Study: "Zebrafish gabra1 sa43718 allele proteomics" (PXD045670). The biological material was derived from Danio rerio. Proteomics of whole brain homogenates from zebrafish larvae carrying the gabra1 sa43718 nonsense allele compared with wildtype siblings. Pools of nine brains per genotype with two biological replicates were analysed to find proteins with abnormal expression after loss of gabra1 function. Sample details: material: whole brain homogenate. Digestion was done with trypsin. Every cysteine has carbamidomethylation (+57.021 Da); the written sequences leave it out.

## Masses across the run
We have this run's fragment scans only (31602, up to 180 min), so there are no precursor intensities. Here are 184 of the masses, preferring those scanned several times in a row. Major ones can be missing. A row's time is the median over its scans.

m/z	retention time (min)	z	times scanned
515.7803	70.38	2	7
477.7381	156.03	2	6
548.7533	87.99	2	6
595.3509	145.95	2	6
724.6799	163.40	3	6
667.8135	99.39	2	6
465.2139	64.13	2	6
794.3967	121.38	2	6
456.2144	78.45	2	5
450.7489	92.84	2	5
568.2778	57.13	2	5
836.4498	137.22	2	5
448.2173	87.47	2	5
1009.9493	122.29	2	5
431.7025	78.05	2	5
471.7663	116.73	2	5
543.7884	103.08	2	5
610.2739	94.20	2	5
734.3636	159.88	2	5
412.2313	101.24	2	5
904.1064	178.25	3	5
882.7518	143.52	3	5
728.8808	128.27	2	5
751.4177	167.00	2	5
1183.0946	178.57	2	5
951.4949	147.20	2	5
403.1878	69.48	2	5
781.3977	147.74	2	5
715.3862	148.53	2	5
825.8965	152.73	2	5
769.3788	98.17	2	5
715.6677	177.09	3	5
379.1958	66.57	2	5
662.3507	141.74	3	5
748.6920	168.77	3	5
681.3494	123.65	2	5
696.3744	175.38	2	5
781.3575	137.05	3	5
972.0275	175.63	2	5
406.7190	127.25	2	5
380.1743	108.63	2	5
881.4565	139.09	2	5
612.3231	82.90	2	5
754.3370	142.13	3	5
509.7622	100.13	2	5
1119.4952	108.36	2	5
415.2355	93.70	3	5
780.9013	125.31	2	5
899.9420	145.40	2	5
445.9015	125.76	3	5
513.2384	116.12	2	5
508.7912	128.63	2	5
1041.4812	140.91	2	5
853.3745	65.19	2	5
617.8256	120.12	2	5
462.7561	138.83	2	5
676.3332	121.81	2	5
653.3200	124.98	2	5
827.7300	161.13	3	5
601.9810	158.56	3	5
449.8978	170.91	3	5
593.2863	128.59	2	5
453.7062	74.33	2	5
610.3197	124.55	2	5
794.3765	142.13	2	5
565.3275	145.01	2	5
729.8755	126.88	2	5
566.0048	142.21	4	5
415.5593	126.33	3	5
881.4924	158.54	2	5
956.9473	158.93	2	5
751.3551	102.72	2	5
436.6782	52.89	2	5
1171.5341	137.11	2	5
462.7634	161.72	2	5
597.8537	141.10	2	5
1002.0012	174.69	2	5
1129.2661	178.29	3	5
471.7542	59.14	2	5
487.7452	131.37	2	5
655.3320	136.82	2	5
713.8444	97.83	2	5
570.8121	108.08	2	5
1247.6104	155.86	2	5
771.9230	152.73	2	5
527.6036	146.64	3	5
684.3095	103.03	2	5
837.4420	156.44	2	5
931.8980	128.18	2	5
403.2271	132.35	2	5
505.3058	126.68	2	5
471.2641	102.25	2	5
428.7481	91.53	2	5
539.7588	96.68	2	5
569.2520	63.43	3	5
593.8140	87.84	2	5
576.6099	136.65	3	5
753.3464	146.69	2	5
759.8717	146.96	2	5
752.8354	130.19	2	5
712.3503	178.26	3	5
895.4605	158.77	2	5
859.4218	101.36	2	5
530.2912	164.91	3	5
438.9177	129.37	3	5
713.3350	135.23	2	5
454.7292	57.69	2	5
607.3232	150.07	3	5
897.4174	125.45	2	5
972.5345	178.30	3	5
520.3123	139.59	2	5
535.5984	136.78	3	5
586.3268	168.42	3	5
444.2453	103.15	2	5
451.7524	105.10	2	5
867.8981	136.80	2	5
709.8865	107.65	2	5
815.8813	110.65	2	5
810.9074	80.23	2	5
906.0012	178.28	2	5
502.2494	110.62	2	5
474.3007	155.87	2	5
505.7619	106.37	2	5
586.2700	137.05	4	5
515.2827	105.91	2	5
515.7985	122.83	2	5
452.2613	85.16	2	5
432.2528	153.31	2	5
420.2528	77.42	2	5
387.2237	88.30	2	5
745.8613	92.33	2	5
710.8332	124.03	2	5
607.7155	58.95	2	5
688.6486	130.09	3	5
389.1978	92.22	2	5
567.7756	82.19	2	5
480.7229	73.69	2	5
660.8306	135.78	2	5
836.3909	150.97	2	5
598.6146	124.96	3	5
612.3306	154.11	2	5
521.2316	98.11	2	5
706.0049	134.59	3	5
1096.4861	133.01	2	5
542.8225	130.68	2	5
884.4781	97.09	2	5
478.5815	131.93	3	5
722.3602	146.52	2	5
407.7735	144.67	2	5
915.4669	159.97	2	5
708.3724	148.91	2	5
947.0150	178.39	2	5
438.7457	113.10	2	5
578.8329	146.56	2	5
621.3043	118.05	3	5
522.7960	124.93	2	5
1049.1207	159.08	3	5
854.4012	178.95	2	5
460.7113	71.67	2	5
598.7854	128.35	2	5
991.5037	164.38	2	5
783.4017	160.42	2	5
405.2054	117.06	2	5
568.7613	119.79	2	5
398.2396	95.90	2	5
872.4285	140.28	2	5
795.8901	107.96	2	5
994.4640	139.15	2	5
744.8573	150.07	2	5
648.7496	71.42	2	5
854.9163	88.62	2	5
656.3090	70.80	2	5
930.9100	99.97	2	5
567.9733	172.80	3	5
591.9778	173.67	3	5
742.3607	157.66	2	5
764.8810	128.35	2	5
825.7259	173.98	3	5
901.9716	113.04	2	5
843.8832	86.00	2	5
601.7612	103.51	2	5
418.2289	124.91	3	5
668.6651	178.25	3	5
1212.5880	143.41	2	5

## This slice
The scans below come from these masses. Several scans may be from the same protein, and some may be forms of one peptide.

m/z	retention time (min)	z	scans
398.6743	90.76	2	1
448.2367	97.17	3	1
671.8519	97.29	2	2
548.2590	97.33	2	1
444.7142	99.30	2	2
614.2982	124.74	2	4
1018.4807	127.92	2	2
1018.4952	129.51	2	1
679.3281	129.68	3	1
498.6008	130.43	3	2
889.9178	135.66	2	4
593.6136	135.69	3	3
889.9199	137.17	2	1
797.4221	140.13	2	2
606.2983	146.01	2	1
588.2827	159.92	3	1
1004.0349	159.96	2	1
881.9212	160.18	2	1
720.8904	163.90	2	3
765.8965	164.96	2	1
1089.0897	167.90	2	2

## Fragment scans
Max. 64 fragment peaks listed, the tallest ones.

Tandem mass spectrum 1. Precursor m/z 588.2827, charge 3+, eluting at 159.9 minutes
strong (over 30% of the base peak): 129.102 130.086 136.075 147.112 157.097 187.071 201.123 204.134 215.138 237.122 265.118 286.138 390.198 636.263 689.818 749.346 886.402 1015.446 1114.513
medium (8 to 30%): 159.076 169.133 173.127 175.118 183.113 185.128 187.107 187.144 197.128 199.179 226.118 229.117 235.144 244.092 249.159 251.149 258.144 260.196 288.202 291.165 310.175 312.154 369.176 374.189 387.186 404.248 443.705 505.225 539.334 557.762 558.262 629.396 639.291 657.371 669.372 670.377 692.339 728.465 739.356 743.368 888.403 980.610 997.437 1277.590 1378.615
Fragment ions: 136.08: imm. Y; 129.10: a2; 286.14: b3; 157.10: b2; 204.13: y2; 201.12: int VT; 237.12: int TY-CO; 187.07: int GE; 147.11: y1; 886.40: y8; 1015.45: y9; 749.35: y7; 1114.51: y10; 636.26: y6; 390.20: y4; 265.12: int TY; 130.09: y1-NH3; 689.82: y12^2+; 639.29: y11^2+; 258.14: a3; 505.23: y5; 229.12: int EV; 183.11: int VT-H2O; 159.08: int GE-CO; 558.26: y10^2+ 13C; 1277.59: y11; 997.44: y9-H2O; 739.36: y13^2+; 557.76: y10^2+; 443.71: y8^2+; 173.13: int VT-CO; 1378.62: y12; 244.09: int GEG; 387.19: int GEVT; 187.11: y2-NH3; 251.15: int HL
ID: VGEVTYVEHLMDGEGK - near certain
Protein: Heterogeneous nuclear ribonucleoprotein M (hnrnpm, F1R2E0)

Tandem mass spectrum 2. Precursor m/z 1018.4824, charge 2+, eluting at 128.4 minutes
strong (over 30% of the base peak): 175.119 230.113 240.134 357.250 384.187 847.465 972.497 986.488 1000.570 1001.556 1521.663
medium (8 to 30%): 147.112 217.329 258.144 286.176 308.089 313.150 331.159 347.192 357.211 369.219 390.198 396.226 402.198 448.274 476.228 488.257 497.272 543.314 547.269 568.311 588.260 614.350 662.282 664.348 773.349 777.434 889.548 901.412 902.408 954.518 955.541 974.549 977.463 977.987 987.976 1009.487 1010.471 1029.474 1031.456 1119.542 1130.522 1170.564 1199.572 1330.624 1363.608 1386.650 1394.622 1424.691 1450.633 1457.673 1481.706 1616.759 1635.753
Fragment ions: 972.50: y9; 230.11: b2; 384.19: b4-H2O; 1521.66: y14; 357.21: int TAIA; 1450.63: y13; 402.20: b4; 1457.67: y14-CH4SO; 313.15: b3-H2O; 547.27: y5; 258.14: y2-H2O; 147.11: y1; 331.16: b3; 347.19: y3; 476.23: y4; 497.27: b5-H2O; 1119.54: y10; 1616.76: y15-H2O; 1170.56: y11-CH4SO; 568.31: b6-H2O; 1363.61: y12; 286.18: int TAI
ID: TQTAIASEDM[Oxidation]PNTLAEAEK - very likely
Protein: Spectrin beta chain (sptbn1, A0AB13A3L2)

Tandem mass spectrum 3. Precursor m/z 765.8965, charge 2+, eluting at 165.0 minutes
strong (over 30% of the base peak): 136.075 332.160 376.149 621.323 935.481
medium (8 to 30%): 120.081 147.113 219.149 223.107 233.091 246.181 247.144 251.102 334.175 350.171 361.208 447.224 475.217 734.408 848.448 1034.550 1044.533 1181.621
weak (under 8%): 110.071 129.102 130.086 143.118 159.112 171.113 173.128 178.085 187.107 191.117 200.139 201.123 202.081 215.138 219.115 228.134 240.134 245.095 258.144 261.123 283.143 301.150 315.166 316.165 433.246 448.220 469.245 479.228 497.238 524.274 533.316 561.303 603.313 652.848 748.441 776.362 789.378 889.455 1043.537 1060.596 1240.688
Fragment ions: 621.32: y5; 935.48: y8; 332.16: b3-H2O; 136.08: imm. Y; 376.15: int PYD; 120.08: imm. F; 1034.55: y9; 251.10: b2; 233.09: b2-H2O; 219.15: int VF-CO; 247.14: int VF; 1181.62: y10; 475.22: int PYDV; 223.11: a2; 246.18: y2; 334.18: int SVF; 147.11: y1; 361.21: y3; 350.17: b3; 734.41: y6; 848.45: y7; 129.10: y1-H2O; 202.08: int SN; 469.25: a4; 200.14: int NI-CO; 130.09: y1-NH3; 187.11: int SV; 315.17: int SNI; 603.31: y5-H2O; 316.17: int SVF-H2O; 479.23: b4-H2O; 159.11: int SV-CO; 497.24: b4; 448.22: int FVSN; 261.12: int PY; 524.27: y4; 301.15: int VSN; 433.25: int SVFV; 228.13: int NI
ID: YSVFVSNIPYDVK - near certain
Protein: Heterogeneous nuclear ribonucleoprotein M (hnrnpm, F1R2E0)

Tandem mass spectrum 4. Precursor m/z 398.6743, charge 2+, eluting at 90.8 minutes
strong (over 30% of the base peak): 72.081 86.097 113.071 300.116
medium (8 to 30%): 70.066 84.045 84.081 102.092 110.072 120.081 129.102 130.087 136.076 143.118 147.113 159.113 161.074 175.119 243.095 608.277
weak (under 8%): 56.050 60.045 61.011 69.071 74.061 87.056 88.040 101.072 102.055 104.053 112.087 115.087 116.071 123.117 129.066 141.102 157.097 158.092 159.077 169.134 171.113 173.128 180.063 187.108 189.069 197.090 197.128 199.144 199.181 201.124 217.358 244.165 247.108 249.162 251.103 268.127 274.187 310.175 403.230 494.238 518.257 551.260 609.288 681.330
Fragment ions: 175.12: y1; 120.08: imm. F; 608.28: y6; 161.07: a2; 88.04: imm. D; 158.09: y1-NH3; 104.05: imm. M; 189.07: b2; 494.24: y4; 112.09: imm. R-NH3; 551.26: y5
ID: GMGGGFDR - very likely
Protein: Heterogeneous nuclear ribonucleoprotein M (hnrnpm, F1R2E0)

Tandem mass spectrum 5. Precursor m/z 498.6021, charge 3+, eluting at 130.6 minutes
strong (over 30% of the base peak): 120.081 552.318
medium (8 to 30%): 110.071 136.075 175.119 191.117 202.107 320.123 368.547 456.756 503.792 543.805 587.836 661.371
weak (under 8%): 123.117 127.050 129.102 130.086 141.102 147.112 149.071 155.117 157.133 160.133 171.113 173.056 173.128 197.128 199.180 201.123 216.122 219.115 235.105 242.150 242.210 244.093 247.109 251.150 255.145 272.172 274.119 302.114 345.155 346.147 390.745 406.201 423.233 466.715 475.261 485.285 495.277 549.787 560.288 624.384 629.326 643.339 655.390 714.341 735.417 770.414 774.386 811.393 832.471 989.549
Fragment ions: 552.32: y10^2+; 120.08: imm. F; 503.79: y9^2+; 587.84: y11^2+; 543.81: y10-NH3^2+; 191.12: int FA-CO; 320.12: b3; 661.37: y12^2+; 175.12: y1; 255.15: y2-NH3; 219.12: int FA; 272.17: y2; 390.75: y7^2+; 624.38: y6; 989.55: y9-NH3; 173.06: b2; 495.28: y9-NH3^2+; 302.11: b3-H2O
ID: GDFAPPERAPALPR - near certain
Protein: Heterogeneous nuclear ribonucleoprotein M (hnrnpm, F1R2E0)

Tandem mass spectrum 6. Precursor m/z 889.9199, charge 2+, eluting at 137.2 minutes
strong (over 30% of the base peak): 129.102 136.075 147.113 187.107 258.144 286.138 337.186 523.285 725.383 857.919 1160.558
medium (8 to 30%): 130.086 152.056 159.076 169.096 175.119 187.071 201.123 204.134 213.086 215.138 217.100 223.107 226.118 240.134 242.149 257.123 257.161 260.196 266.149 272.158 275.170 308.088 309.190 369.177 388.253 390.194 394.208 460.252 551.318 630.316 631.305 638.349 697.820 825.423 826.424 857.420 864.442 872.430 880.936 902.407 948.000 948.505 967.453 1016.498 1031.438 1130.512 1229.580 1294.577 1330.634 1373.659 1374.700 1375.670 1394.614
Against scan 1, the neutral mass is about 16.00 Da heavier. Shared peaks include scan 1's b3, y1, y2 and y4. Moved by the same mass, divided by the ion's charge: scan 1's y8 to 902.41, y9 to 1031.44, y10 to 1130.51, y12 to 1394.61, y12^2+ to 697.82.
Fragment ions: 187.11: y2-NH3; 286.14: b3; 129.10: a2; 147.11: y1; 258.14: a3; 857.92: precursor-CH4SO^2+; 136.08: imm. Y; 130.09: y1-NH3; 204.13: y2; 1229.58: y11-CH4SO; 1130.51: y10; 1031.44: y9; 1394.61: y12; 390.19: y4; 631.31: b6-H2O; 697.82: y12^2+; 902.41: y8
ID: VGEVTYVEHLM[Oxidation]DGEGK - near certain
Protein: Heterogeneous nuclear ribonucleoprotein M (hnrnpm, F1R2E0)
Probably mixed in: SALSNM[Oxidation]GSQYSSYLQK (2+), giving 159.08: b2; 272.16: b3; 275.17: y2; 388.25: y3; 551.32: y4; 638.35: y5; 725.38: y6; 1016.50: y8; 1160.56: y10

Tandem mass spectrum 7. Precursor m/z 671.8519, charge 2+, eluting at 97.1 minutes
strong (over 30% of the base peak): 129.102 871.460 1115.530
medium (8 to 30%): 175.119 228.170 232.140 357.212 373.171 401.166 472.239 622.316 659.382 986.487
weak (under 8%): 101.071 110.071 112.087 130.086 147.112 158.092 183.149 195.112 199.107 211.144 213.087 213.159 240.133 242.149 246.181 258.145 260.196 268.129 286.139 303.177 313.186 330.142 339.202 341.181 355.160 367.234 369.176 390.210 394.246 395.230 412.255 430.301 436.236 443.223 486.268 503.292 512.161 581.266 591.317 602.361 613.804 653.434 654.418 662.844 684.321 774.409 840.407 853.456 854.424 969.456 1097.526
Fragment ions: 871.46: y8; 1115.53: y10; 659.38: y6; 622.32: y11^2+; 986.49: y9; 228.17: b2; 472.24: b4; 357.21: b3; 373.17: int KED; 175.12: y1; 503.29: y4; 390.21: y3; 774.41: y7; 240.13: int KE-H2O; 1097.53: y10-H2O; 436.24: y8^2+; 213.16: int VI; 339.20: b3-H2O; 355.16: int KED-H2O; 258.15: int KE; 211.14: b2-NH3; 853.46: y8-H2O; 684.32: b6; 369.18: int PDGV; 213.09: int DP; 602.36: y5; 662.84: precursor-H2O^2+; 303.18: y2; 613.80: y11-NH3^2+; 158.09: y1-NH3; 486.27: y4-NH3; 101.07: imm. Q; 840.41: b8; 969.46: y9-NH3; 112.09: imm. R-NH3
ID: VKEDPDGVISQR - near certain
Protein: Heterogeneous nuclear ribonucleoprotein M (hnrnpm, F1R2E0)

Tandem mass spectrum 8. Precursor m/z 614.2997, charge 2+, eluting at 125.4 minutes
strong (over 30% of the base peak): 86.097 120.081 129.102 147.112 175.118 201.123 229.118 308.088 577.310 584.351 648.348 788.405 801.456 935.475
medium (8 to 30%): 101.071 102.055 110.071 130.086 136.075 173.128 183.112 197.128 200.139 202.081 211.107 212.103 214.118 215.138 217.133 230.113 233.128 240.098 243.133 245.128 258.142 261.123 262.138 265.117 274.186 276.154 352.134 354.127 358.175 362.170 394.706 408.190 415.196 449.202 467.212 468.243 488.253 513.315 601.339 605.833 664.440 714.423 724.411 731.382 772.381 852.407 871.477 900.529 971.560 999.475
Fragment ions: 120.08: imm. F; 201.12: a2; 788.41: y8-CH4SO; 648.35: y6; 175.12: y1; 584.35: y6-CH4SO; 577.31: y5; 229.12: b2; 935.48: y9-CH4SO; 852.41: y8; 513.32: y5-CH4SO; 102.06: a1; 731.38: y7-CH4SO; 358.18: b3-H2O; 352.13: int FGM[Oxidation]; 415.20: b4-H2O; 999.48: y9; 211.11: b2-H2O; 274.19: y2
ID: EVFGM[Oxidation]AGM[Oxidation]VVR - near certain
Protein: Heterogeneous nuclear ribonucleoprotein M (hnrnpm, F1R2E0)
Probably mixed in: QEAVSLLQGQR (2+), giving 488.25: y4; 601.34: y5; 714.42: y6; 801.46: y7; 900.53: y8; 971.56: y9

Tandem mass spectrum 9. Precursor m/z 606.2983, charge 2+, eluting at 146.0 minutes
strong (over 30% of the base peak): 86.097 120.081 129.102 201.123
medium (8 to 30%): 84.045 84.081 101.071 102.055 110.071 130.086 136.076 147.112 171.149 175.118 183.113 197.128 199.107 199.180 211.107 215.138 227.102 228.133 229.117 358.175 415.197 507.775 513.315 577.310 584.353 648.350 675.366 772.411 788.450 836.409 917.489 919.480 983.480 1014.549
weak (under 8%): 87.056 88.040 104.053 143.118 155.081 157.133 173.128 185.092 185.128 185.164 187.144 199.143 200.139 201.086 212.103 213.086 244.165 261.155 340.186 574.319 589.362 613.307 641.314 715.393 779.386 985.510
Against scan 8, this peptide measures about 16.00 Da lighter. The peaks in common include that scan's b2, y1, y5 and y6. Moved by the same mass: that scan's y8 to 836.41, y9 to 983.48.
Fragment ions: 201.12: a2; 120.08: imm. F; 84.05: imm. E-H2O; 919.48: y9-CH4SO; 175.12: y1; 772.41: y8-CH4SO; 648.35: y6; 229.12: b2; 584.35: y6-CH4SO; 102.06: a1; 836.41: y8; 577.31: y5; 513.32: y5-CH4SO; 415.20: b4-H2O; 358.18: b3-H2O; 983.48: y9; 211.11: b2-H2O; 715.39: y7-CH4SO; 104.05: imm. M; 779.39: y7
ID: EVFGMAGM[Oxidation]VVR - near certain
Protein: Heterogeneous nuclear ribonucleoprotein M (hnrnpm, F1R2E0)

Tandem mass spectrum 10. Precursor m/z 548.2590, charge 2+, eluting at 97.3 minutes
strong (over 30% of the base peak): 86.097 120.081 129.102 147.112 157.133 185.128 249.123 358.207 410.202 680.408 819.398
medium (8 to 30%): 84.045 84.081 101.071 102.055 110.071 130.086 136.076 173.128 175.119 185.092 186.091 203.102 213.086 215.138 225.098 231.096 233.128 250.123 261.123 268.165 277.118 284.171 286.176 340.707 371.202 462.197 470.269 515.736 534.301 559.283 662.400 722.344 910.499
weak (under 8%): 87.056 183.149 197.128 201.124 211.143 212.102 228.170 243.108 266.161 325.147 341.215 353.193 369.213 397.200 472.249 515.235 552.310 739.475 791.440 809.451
Fragment ions: 120.08: imm. F; 249.12: a2; 129.10: y1-H2O; 819.40: y7; 410.20: y7^2+; 147.11: y1; 358.21: y3; 84.08: imm. K-NH3; 559.28: y5; 722.34: y6; 102.06: imm. E; 277.12: b2; 136.08: imm. Y; 84.05: imm. E-H2O; 130.09: y1-NH3; 462.20: int PYSN; 87.06: imm. N; 472.25: y4
ID: FEPYSNPNK - near certain
Protein: Heterogeneous nuclear ribonucleoprotein M (hnrnpm, F1R2E0)

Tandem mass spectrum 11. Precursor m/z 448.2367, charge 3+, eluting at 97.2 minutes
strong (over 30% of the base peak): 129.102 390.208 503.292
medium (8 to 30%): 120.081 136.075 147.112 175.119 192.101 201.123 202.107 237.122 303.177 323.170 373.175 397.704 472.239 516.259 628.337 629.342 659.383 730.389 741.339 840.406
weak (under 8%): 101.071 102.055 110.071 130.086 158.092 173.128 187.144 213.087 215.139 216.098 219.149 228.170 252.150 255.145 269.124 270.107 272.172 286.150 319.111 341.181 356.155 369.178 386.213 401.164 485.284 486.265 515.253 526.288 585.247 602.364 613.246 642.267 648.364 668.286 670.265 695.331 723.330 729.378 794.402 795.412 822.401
Same neutral mass as scan 7, in a different charge state and at about the same time. The peaks in common include scan 7's b4, b8, y1, y2, y3, y4, y5 and y6.
Fragment ions: 503.29: y4; 390.21: y3; 741.34: b7; 175.12: y1; 201.12: int IS; 659.38: y6; 472.24: b4; 840.41: b8; 303.18: y2; 270.11: int PDG; 252.15: y4^2+; 216.10: int SQ; 213.09: int DP; 286.15: y2-NH3; 369.18: int PDGV; 228.17: b2; 173.13: int IS-CO; 723.33: b7-H2O; 485.28: y4-H2O; 158.09: y1-NH3; 486.27: y4-NH3; 822.40: b8-H2O; 102.06: imm. E; 602.36: y5; 101.07: imm. Q
ID: VKEDPDGVISQR - very likely
Protein: Heterogeneous nuclear ribonucleoprotein M (hnrnpm, F1R2E0)

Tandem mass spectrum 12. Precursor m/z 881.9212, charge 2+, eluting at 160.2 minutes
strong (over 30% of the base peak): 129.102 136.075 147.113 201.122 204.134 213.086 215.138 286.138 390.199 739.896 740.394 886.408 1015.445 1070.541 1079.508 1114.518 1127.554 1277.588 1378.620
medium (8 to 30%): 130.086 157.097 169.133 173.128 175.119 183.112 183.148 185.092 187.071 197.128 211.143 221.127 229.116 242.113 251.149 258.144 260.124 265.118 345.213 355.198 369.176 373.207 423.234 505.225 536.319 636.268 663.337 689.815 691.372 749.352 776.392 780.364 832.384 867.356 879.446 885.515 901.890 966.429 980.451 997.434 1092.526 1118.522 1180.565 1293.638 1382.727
Same neutral mass as scan 1, at another charge and at about the same time. Shared peaks include scan 1's y6, y7, y8, y9, y10, y11, y12 and y12^2+.
Fragment ions: 286.14: b3; 129.10: a2; 1378.62: y12; 1015.45: y9; 147.11: y1; 1114.52: y10; 204.13: y2; 201.12: int VT; 136.08: imm. Y; 1277.59: y11; 886.41: y8; 1127.55: b10; 390.20: y4; 157.10: b2; 749.35: y7; 258.14: a3; 505.23: y5; 130.09: y1-NH3; 636.27: y6; 265.12: int TY; 173.13: int VT-CO; 187.07: int GE; 780.36: b14^2+; 997.43: y9-H2O; 251.15: int HL; 689.82: y12^2+; 229.12: int EV; 832.38: y15^2+; 183.11: int VT-H2O
ID: VGEVTYVEHLMDGEGK - near certain
Protein: Heterogeneous nuclear ribonucleoprotein M (hnrnpm, F1R2E0)

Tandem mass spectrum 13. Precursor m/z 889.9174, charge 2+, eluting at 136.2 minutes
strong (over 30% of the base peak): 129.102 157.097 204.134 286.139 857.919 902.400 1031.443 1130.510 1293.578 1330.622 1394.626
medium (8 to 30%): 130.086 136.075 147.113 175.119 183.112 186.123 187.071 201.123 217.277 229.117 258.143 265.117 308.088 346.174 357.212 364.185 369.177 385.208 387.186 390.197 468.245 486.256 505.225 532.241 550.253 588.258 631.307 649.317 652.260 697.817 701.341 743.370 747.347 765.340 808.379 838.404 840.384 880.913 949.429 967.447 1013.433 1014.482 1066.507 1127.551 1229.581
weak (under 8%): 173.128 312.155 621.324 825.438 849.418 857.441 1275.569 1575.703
The same precursor as scan 6. Shared peaks include scan 6's y1, y2, y4, y8, y9, y10, y12 and y12^2+.
Fragment ions: 286.14: b3; 204.13: y2; 1031.44: y9; 1293.58: y11; 1394.63: y12; 129.10: a2; 857.92: precursor-CH4SO^2+; 902.40: y8; 1130.51: y10; 1330.62: y12-CH4SO; 157.10: b2; 390.20: y4; 1229.58: y11-CH4SO; 967.45: y9-CH4SO; 652.26: y6; 357.21: a4; 147.11: y1; 258.14: a3; 838.40: y8-CH4SO; 765.34: y7; 201.12: int VT; 840.38: y15^2+; 588.26: y6-CH4SO; 697.82: y12^2+; 631.31: b6-H2O; 385.21: b4; 187.07: int GE; 649.32: b6; 701.34: y7-CH4SO; 747.35: y13^2+; 130.09: y1-NH3; 880.91: precursor-H2O^2+; 505.23: y5; 468.25: b5-H2O; 1014.48: b9; 387.19: int GEVT; 1013.43: y9-H2O; 186.12: y2-H2O; 183.11: int VT-H2O; 136.08: imm. Y; 265.12: int TY; 808.38: y15-CH4SO^2+; 229.12: int EV; 364.19: int VTY; 486.26: b5; 346.17: int VTY-H2O; 621.32: a6; 1575.70: b14; 1275.57: y11-H2O; 173.13: int VT-CO
ID: VGEVTYVEHLM[Oxidation]DGEGK - near certain
Protein: Heterogeneous nuclear ribonucleoprotein M (hnrnpm, F1R2E0)

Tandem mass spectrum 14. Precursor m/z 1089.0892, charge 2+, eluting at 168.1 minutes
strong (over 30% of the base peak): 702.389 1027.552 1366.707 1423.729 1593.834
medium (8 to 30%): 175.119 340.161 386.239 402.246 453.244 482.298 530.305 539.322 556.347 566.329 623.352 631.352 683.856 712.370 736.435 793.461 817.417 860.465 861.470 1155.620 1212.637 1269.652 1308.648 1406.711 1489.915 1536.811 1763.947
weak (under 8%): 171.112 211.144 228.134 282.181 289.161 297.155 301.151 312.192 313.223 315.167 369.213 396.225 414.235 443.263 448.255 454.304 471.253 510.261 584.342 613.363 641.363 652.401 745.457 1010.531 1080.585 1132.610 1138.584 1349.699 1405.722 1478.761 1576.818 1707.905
Fragment ions: 1423.73: y14; 1027.55: y9; 1366.71: y13; 702.39: y6; 1593.83: y16; 1763.95: y18; 1536.81: y15; 817.42: y7; 566.33: b7-H2O; 623.35: b8-H2O; 453.24: b6-H2O; 1212.64: y11; 386.24: a5; 631.35: y5; 736.44: b9-H2O; 683.86: y13^2+; 1269.65: y12; 1406.71: y14-NH3; 556.35: a7; 712.37: y14^2+; 340.16: int PGGQ; 175.12: y1; 793.46: b10-H2O; 402.25: y3; 1155.62: y10; 530.31: y4; 471.25: b6; 414.24: b5; 289.16: y2; 297.16: b4-H2O; 584.34: b7; 228.13: int LN; 1132.61: b14-H2O; 641.36: b8; 315.17: b4; 301.15: int ATQ; 613.36: a8; 1010.53: y9-NH3; 443.26: a6; 1080.59: precursor-NH3^2+; 171.11: b2; 396.23: b5-H2O; 211.14: int PI; 1138.58: y10-NH3; 1405.72: y14-H2O; 1576.82: y16-NH3
ID: GLSGVGLGLGPGGQPIDATQLNR - near certain
Protein: Heterogeneous nuclear ribonucleoprotein M (hnrnpm, F1R2E0)

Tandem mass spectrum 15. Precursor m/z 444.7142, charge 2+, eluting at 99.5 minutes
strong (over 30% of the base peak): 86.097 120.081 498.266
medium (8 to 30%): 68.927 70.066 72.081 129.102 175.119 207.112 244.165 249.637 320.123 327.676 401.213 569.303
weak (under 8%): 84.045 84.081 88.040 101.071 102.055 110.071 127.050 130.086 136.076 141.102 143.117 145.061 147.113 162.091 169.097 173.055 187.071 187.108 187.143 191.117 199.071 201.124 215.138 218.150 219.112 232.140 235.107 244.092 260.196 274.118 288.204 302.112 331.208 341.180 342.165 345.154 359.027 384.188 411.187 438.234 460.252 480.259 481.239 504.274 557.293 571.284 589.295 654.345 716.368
Against scan 5, this peptide measures about 605.37 Da lighter. Shared peaks include that scan's b2, b3 and y1. Moved by the same mass, divided by the ion's charge: that scan's y10^2+ to 249.64 (y4^2+ here).
Fragment ions: 120.08: imm. F; 498.27: y4; 70.07: imm. P; 249.64: y4^2+; 175.12: y1; 320.12: b3; 569.30: y5; 401.21: y3; 102.06: imm. E; 191.12: int FA-CO; 84.05: imm. E-H2O; 173.06: b2; 481.24: y4-NH3; 716.37: y6; 219.11: int FA; 145.06: a2; 480.26: y4-H2O; 384.19: y3-NH3; 302.11: b3-H2O; 88.04: imm. D; 141.10: int AP-CO; 169.10: int AP
ID: GDFAPPER - near certain
Protein: Heterogeneous nuclear ribonucleoprotein M (hnrnpm, F1R2E0)

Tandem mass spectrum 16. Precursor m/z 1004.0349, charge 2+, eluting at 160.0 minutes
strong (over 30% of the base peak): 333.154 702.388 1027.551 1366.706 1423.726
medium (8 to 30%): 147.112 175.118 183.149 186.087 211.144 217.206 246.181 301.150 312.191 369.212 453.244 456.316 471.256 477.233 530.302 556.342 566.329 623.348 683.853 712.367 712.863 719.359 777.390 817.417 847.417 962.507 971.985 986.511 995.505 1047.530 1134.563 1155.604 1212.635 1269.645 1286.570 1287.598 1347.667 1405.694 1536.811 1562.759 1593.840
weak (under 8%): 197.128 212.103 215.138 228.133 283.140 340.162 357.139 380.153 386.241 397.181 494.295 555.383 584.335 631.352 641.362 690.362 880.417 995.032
Compared with scan 14, the neutral mass is about 170.11 Da lighter. Shared peaks include scan 14's y11, y12, y13, y13^2+, y14, y14^2+, y15 and y16. Moved by the same mass: scan 14's b6 to 301.15 (b4 here), b8 to 471.26 (b6 here).
Fragment ions: 1027.55: y9; 1423.73: y14; 1366.71: y13; 702.39: y6; 1593.84: y16; 453.24: b6-H2O; 683.85: y13^2+; 817.42: y7; 623.35: b8-H2O; 301.15: b4; 1212.64: y11; 175.12: y1; 211.14: int PI; 566.33: b7-H2O; 1536.81: y15; 712.86: y14^2+ 13C; 556.34: a7; 183.15: int PI-CO; 712.37: y14^2+; 471.26: b6; 1269.65: y12; 530.30: y4; 1405.69: y14-H2O; 1155.60: y10; 962.51: b12-H2O; 995.51: precursor-NH3^2+; 186.09: int GQ; 995.03: precursor-H2O^2+; 641.36: b8; 631.35: y5; 584.34: b7; 283.14: b4-H2O; 340.16: int PGGQ; 228.13: int LN; 212.10: int GPG
ID: SGVGLGLGPGGQPIDATQLNR - near certain
Protein: Heterogeneous nuclear ribonucleoprotein M (hnrnpm, F1R2E0)

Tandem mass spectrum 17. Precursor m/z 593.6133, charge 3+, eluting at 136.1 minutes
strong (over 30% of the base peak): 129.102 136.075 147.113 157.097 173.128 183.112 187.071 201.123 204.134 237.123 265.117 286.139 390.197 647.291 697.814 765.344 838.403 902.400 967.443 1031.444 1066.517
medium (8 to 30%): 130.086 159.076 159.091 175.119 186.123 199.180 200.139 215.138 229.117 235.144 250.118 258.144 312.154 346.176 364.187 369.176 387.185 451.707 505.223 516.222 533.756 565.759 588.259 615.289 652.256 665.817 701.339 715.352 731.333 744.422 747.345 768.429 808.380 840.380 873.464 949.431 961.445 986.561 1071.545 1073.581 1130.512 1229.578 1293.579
The same neutral mass as scan 13, at another charge and at about the same time. Shared peaks include that scan's y7, y8, y9, y10, y11, y12^2+, y13^2+ and y15^2+.
Fragment ions: 286.14: b3; 129.10: a2; 136.08: imm. Y; 157.10: b2; 204.13: y2; 201.12: int VT; 237.12: int TY-CO; 187.07: int GE; 697.81: y12^2+; 902.40: y8; 147.11: y1; 265.12: int TY; 390.20: y4; 647.29: y11^2+; 1031.44: y9; 183.11: int VT-H2O; 967.44: y9-CH4SO; 765.34: y7; 173.13: int VT-CO; 838.40: y8-CH4SO; 1066.52: y10-CH4SO; 1130.51: y10; 665.82: y12-CH4SO^2+; 258.14: a3; 130.09: y1-NH3; 840.38: y15^2+; 565.76: y10^2+; 588.26: y6-CH4SO; 652.26: y6; 615.29: y11-CH4SO^2+; 747.35: y13^2+; 229.12: int EV; 451.71: y8^2+; 1229.58: y11-CH4SO; 159.08: int GE-CO; 186.12: y2-H2O; 346.18: int VTY-H2O; 808.38: y15-CH4SO^2+; 715.35: y13-CH4SO^2+; 505.22: y5; 1293.58: y11; 387.19: int GEVT; 364.19: int VTY; 516.22: y9^2+
ID: VGEVTYVEHLM[Oxidation]DGEGK - near certain
Protein: Heterogeneous nuclear ribonucleoprotein M (hnrnpm, F1R2E0)

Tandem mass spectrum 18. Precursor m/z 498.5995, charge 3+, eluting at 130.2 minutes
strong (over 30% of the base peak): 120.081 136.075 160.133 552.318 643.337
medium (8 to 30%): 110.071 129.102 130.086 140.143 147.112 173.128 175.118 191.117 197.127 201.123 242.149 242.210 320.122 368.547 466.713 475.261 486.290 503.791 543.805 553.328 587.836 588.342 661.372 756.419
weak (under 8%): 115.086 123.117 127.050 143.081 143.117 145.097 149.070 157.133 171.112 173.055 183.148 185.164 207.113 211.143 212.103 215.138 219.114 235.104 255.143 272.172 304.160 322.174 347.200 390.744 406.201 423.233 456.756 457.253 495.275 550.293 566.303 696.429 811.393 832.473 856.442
The same precursor as scan 5 and at about the same time. The peaks in common include scan 5's b3, y1, y2, y7^2+, y9^2+, y10^2+, y11^2+ and y12^2+.
Fragment ions: 552.32: y10^2+; 120.08: imm. F; 503.79: y9^2+; 588.34: y11^2+ 13C; 587.84: y11^2+; 175.12: y1; 543.81: y10-NH3^2+; 320.12: b3; 661.37: y12^2+; 255.14: y2-NH3; 495.28: y9-NH3^2+; 173.06: b2; 272.17: y2; 390.74: y7^2+
ID: GDFAPPERAPALPR - near certain
Protein: Heterogeneous nuclear ribonucleoprotein M (hnrnpm, F1R2E0)

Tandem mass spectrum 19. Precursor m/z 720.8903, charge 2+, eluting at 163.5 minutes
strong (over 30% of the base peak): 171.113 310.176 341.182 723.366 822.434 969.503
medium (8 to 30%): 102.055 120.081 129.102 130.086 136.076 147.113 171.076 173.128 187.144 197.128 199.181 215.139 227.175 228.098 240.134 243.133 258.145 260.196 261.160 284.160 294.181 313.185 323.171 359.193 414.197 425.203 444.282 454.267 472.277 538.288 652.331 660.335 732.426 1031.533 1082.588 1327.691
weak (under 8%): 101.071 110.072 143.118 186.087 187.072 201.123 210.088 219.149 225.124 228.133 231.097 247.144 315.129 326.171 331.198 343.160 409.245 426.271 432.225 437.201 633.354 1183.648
Fragment ions: 969.50: y8; 723.37: y6; 341.18: b4-H2O; 822.43: y7; 310.18: y2; 171.11: b2; 129.10: y1-H2O; 215.14: int TI; 120.08: imm. F; 147.11: y1; 1082.59: y9; 652.33: y5; 425.20: y3; 136.08: imm. Y; 359.19: b4; 414.20: int ANLD; 538.29: y4; 472.28: b5; 187.14: int TI-CO; 1327.69: y12; 197.13: int TI-H2O; 444.28: a5; 240.13: b3-H2O; 130.09: y1-NH3; 258.15: b3; 261.16: int IF; 454.27: b5-H2O; 228.13: int NL; 186.09: int AN; 331.20: a4; 247.14: int FV; 219.15: int FV-CO; 343.16: int NLD; 432.23: int FVAN; 143.12: a2
ID: IGSTIFVANLDYK - near certain
Protein: Heterogeneous nuclear ribonucleoprotein M (hnrnpm, F1R2E0)

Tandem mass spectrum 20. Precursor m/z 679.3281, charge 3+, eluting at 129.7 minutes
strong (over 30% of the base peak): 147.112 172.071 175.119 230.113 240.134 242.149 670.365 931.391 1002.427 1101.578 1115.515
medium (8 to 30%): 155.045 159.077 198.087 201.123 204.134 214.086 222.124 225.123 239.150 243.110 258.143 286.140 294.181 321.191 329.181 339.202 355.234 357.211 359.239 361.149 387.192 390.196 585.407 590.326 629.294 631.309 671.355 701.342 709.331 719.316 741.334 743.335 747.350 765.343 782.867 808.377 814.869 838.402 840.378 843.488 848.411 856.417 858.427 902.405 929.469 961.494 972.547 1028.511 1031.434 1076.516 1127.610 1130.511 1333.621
Compared with scan 6, this peptide measures about 257.14 Da heavier. Shared peaks include scan 6's y1, y2, y4, y8, y9 and y10.
Fragment ions: 240.13: b2-H2O; 147.11: y1; 204.13: y2; 357.21: b3; 258.14: b2; 286.14: int VGE; 840.38: y15^2+; 390.20: y4; 902.41: y8; 1031.43: y9; 747.35: y13^2+; 339.20: b3-H2O; 808.38: y15-CH4SO^2+; 701.34: y7-CH4SO; 838.40: y8-CH4SO; 1130.51: y10; 765.34: y7
ID: EKVGEVTYVEHLM[Oxidation]DGEGK - near certain
Protein: Heterogeneous nuclear ribonucleoprotein M (hnrnpm, F1R2E0)
Probably mixed in: GNAYFM[Oxidation]QEDLEESAERK (3+), giving 172.07: b2; 243.11: b3; 590.33: y5; 848.41: y7; 961.49: y8; 1076.52: y9; 1333.62: y11

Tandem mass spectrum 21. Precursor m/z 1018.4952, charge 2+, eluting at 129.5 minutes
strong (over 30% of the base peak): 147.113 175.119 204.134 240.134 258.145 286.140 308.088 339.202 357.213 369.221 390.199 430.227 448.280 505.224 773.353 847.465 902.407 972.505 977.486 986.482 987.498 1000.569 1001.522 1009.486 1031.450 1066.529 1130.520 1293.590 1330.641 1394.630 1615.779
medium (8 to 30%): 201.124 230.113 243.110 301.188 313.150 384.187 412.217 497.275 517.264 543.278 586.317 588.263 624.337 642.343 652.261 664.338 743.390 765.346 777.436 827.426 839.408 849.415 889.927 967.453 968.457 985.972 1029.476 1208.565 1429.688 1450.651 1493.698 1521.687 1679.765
Same neutral mass as scan 20, at another charge and at about the same time. The peaks in common include that scan's b3, y1, y2, y4, y7, y8, y9 and y10.
Fragment ions: 986.48: precursor-CH4SO^2+; 240.13: b2-H2O; 357.21: b3; 390.20: y4; 1394.63: y12; 204.13: y2; 902.41: y8; 1009.49: precursor-H2O^2+; 1031.45: y9; 339.20: b3-H2O; 286.14: int VGE; 258.15: b2; 1293.59: y11; 147.11: y1; 1130.52: y10; 505.22: y5; 765.35: y7; 889.93: y16^2+; 652.26: y6; 968.46: y9-CH4SO 13C; 588.26: y6-CH4SO; 743.39: b7; 1493.70: y13; 967.45: y9-CH4SO; 1679.77: y15; 624.34: b6-H2O; 1429.69: y13-CH4SO; 642.34: b6; 543.28: b5; 201.12: int VT
ID: EKVGEVTYVEHLM[Oxidation]DGEGK - very likely
Protein: Heterogeneous nuclear ribonucleoprotein M (hnrnpm, F1R2E0)

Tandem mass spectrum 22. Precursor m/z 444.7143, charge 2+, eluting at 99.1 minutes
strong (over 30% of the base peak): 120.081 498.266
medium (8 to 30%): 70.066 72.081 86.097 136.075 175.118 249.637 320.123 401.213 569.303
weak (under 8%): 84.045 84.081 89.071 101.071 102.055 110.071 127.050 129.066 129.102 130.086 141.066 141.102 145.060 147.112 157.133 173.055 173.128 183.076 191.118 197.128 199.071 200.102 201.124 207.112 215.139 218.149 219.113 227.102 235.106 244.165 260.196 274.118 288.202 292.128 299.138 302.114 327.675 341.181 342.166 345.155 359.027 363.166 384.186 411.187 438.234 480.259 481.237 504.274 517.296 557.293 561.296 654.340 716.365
Same precursor as scan 15 and at about the same time. The peaks in common include scan 15's b2, b3, y1, y3, y4, y4^2+, y5 and y6.
Fragment ions: 120.08: imm. F; 498.27: y4; 249.64: y4^2+; 320.12: b3; 70.07: imm. P; 569.30: y5; 175.12: y1; 401.21: y3; 191.12: int FA-CO; 173.06: b2; 481.24: y4-NH3; 716.37: y6; 102.06: imm. E; 219.11: int FA; 84.05: imm. E-H2O; 480.26: y4-H2O; 302.11: b3-H2O; 384.19: y3-NH3; 145.06: a2; 292.13: a3; 227.10: int PE
ID: GDFAPPER - near certain
Protein: Heterogeneous nuclear ribonucleoprotein M (hnrnpm, F1R2E0)

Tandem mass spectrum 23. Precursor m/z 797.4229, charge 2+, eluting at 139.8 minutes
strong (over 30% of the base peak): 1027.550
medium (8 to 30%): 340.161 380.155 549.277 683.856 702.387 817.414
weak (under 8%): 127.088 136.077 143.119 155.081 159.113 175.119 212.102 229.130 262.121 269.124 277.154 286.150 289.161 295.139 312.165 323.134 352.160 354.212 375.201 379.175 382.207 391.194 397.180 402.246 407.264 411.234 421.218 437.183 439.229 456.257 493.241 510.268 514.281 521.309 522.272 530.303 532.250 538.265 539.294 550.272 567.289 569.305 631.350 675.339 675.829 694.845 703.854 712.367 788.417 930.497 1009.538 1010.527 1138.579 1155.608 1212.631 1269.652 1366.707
Compared with scan 16, the neutral mass is about 413.22 Da lighter. The peaks in common include scan 16's y7, y9, y10, y11, y12, y13, y13^2+ and y14^2+.
Fragment ions: 1027.55: y9; 702.39: y6; 549.28: b7-H2O; 817.41: y7; 683.86: y13^2+; 340.16: int PGGQ; 1212.63: y11; 1269.65: y12; 712.37: y14^2+; 212.10: int GPG; 1010.53: y9-NH3; 930.50: y8; 631.35: y5; 539.29: a7; 175.12: y1; 289.16: y2; 155.08: int GP; 514.28: y9^2+; 675.34: y13-NH3^2+; 1155.61: y10; 421.22: b6-H2O; 269.12: int GPGG; 567.29: b7; 1138.58: y10-NH3; 354.21: a5; 530.30: y4; 402.25: y3; 703.85: y14-NH3^2+; 411.23: a6; 439.23: b6; 143.12: a2; 1366.71: y13; 569.31: y10-H2O^2+; 1009.54: y9-H2O; 382.21: b5; 788.42: precursor-H2O^2+
ID: GLGPGGQPIDATQLNR - near certain
Protein: Heterogeneous nuclear ribonucleoprotein M (hnrnpm, F1R2E0)

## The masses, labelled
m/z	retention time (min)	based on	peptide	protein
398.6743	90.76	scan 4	GMGGGFDR	hnrnpm
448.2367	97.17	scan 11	VKEDPDGVISQR	hnrnpm
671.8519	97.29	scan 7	VKEDPDGVISQR	hnrnpm
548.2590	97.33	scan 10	FEPYSNPNK	hnrnpm
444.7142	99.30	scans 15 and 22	GDFAPPER	hnrnpm
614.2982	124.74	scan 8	EVFGM[Oxidation]AGM[Oxidation]VVR	hnrnpm
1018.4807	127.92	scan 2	TQTAIASEDM[Oxidation]PNTLAEAEK	sptbn1
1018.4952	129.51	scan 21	EKVGEVTYVEHLM[Oxidation]DGEGK	hnrnpm
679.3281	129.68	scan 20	EKVGEVTYVEHLM[Oxidation]DGEGK	hnrnpm
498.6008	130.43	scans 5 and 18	GDFAPPERAPALPR	hnrnpm
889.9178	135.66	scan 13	VGEVTYVEHLM[Oxidation]DGEGK	hnrnpm
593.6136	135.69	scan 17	VGEVTYVEHLM[Oxidation]DGEGK	hnrnpm
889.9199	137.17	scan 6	VGEVTYVEHLM[Oxidation]DGEGK	hnrnpm
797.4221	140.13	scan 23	GLGPGGQPIDATQLNR	hnrnpm
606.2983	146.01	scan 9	EVFGMAGM[Oxidation]VVR	hnrnpm
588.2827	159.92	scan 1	VGEVTYVEHLMDGEGK	hnrnpm
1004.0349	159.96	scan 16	SGVGLGLGPGGQPIDATQLNR	hnrnpm
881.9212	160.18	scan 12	VGEVTYVEHLMDGEGK	hnrnpm
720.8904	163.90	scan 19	IGSTIFVANLDYK	hnrnpm
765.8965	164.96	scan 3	YSVFVSNIPYDVK	hnrnpm
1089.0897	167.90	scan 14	GLSGVGLGLGPGGQPIDATQLNR	hnrnpm

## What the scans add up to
- Scans 1, 3, 4, 5, 6, 7, 8, 9, 10, 11, 12, 13, 14, 15, 16, 17, 18, 19, 20, 21, 22 and 23: 13 peptides of Heterogeneous nuclear ribonucleoprotein M (hnrnpm, F1R2E0). These scans cover residues 38-46, 48-60, 70-87, 121-132, 231-243, 251-261, 315-351 and 409-416 of its 715 residues.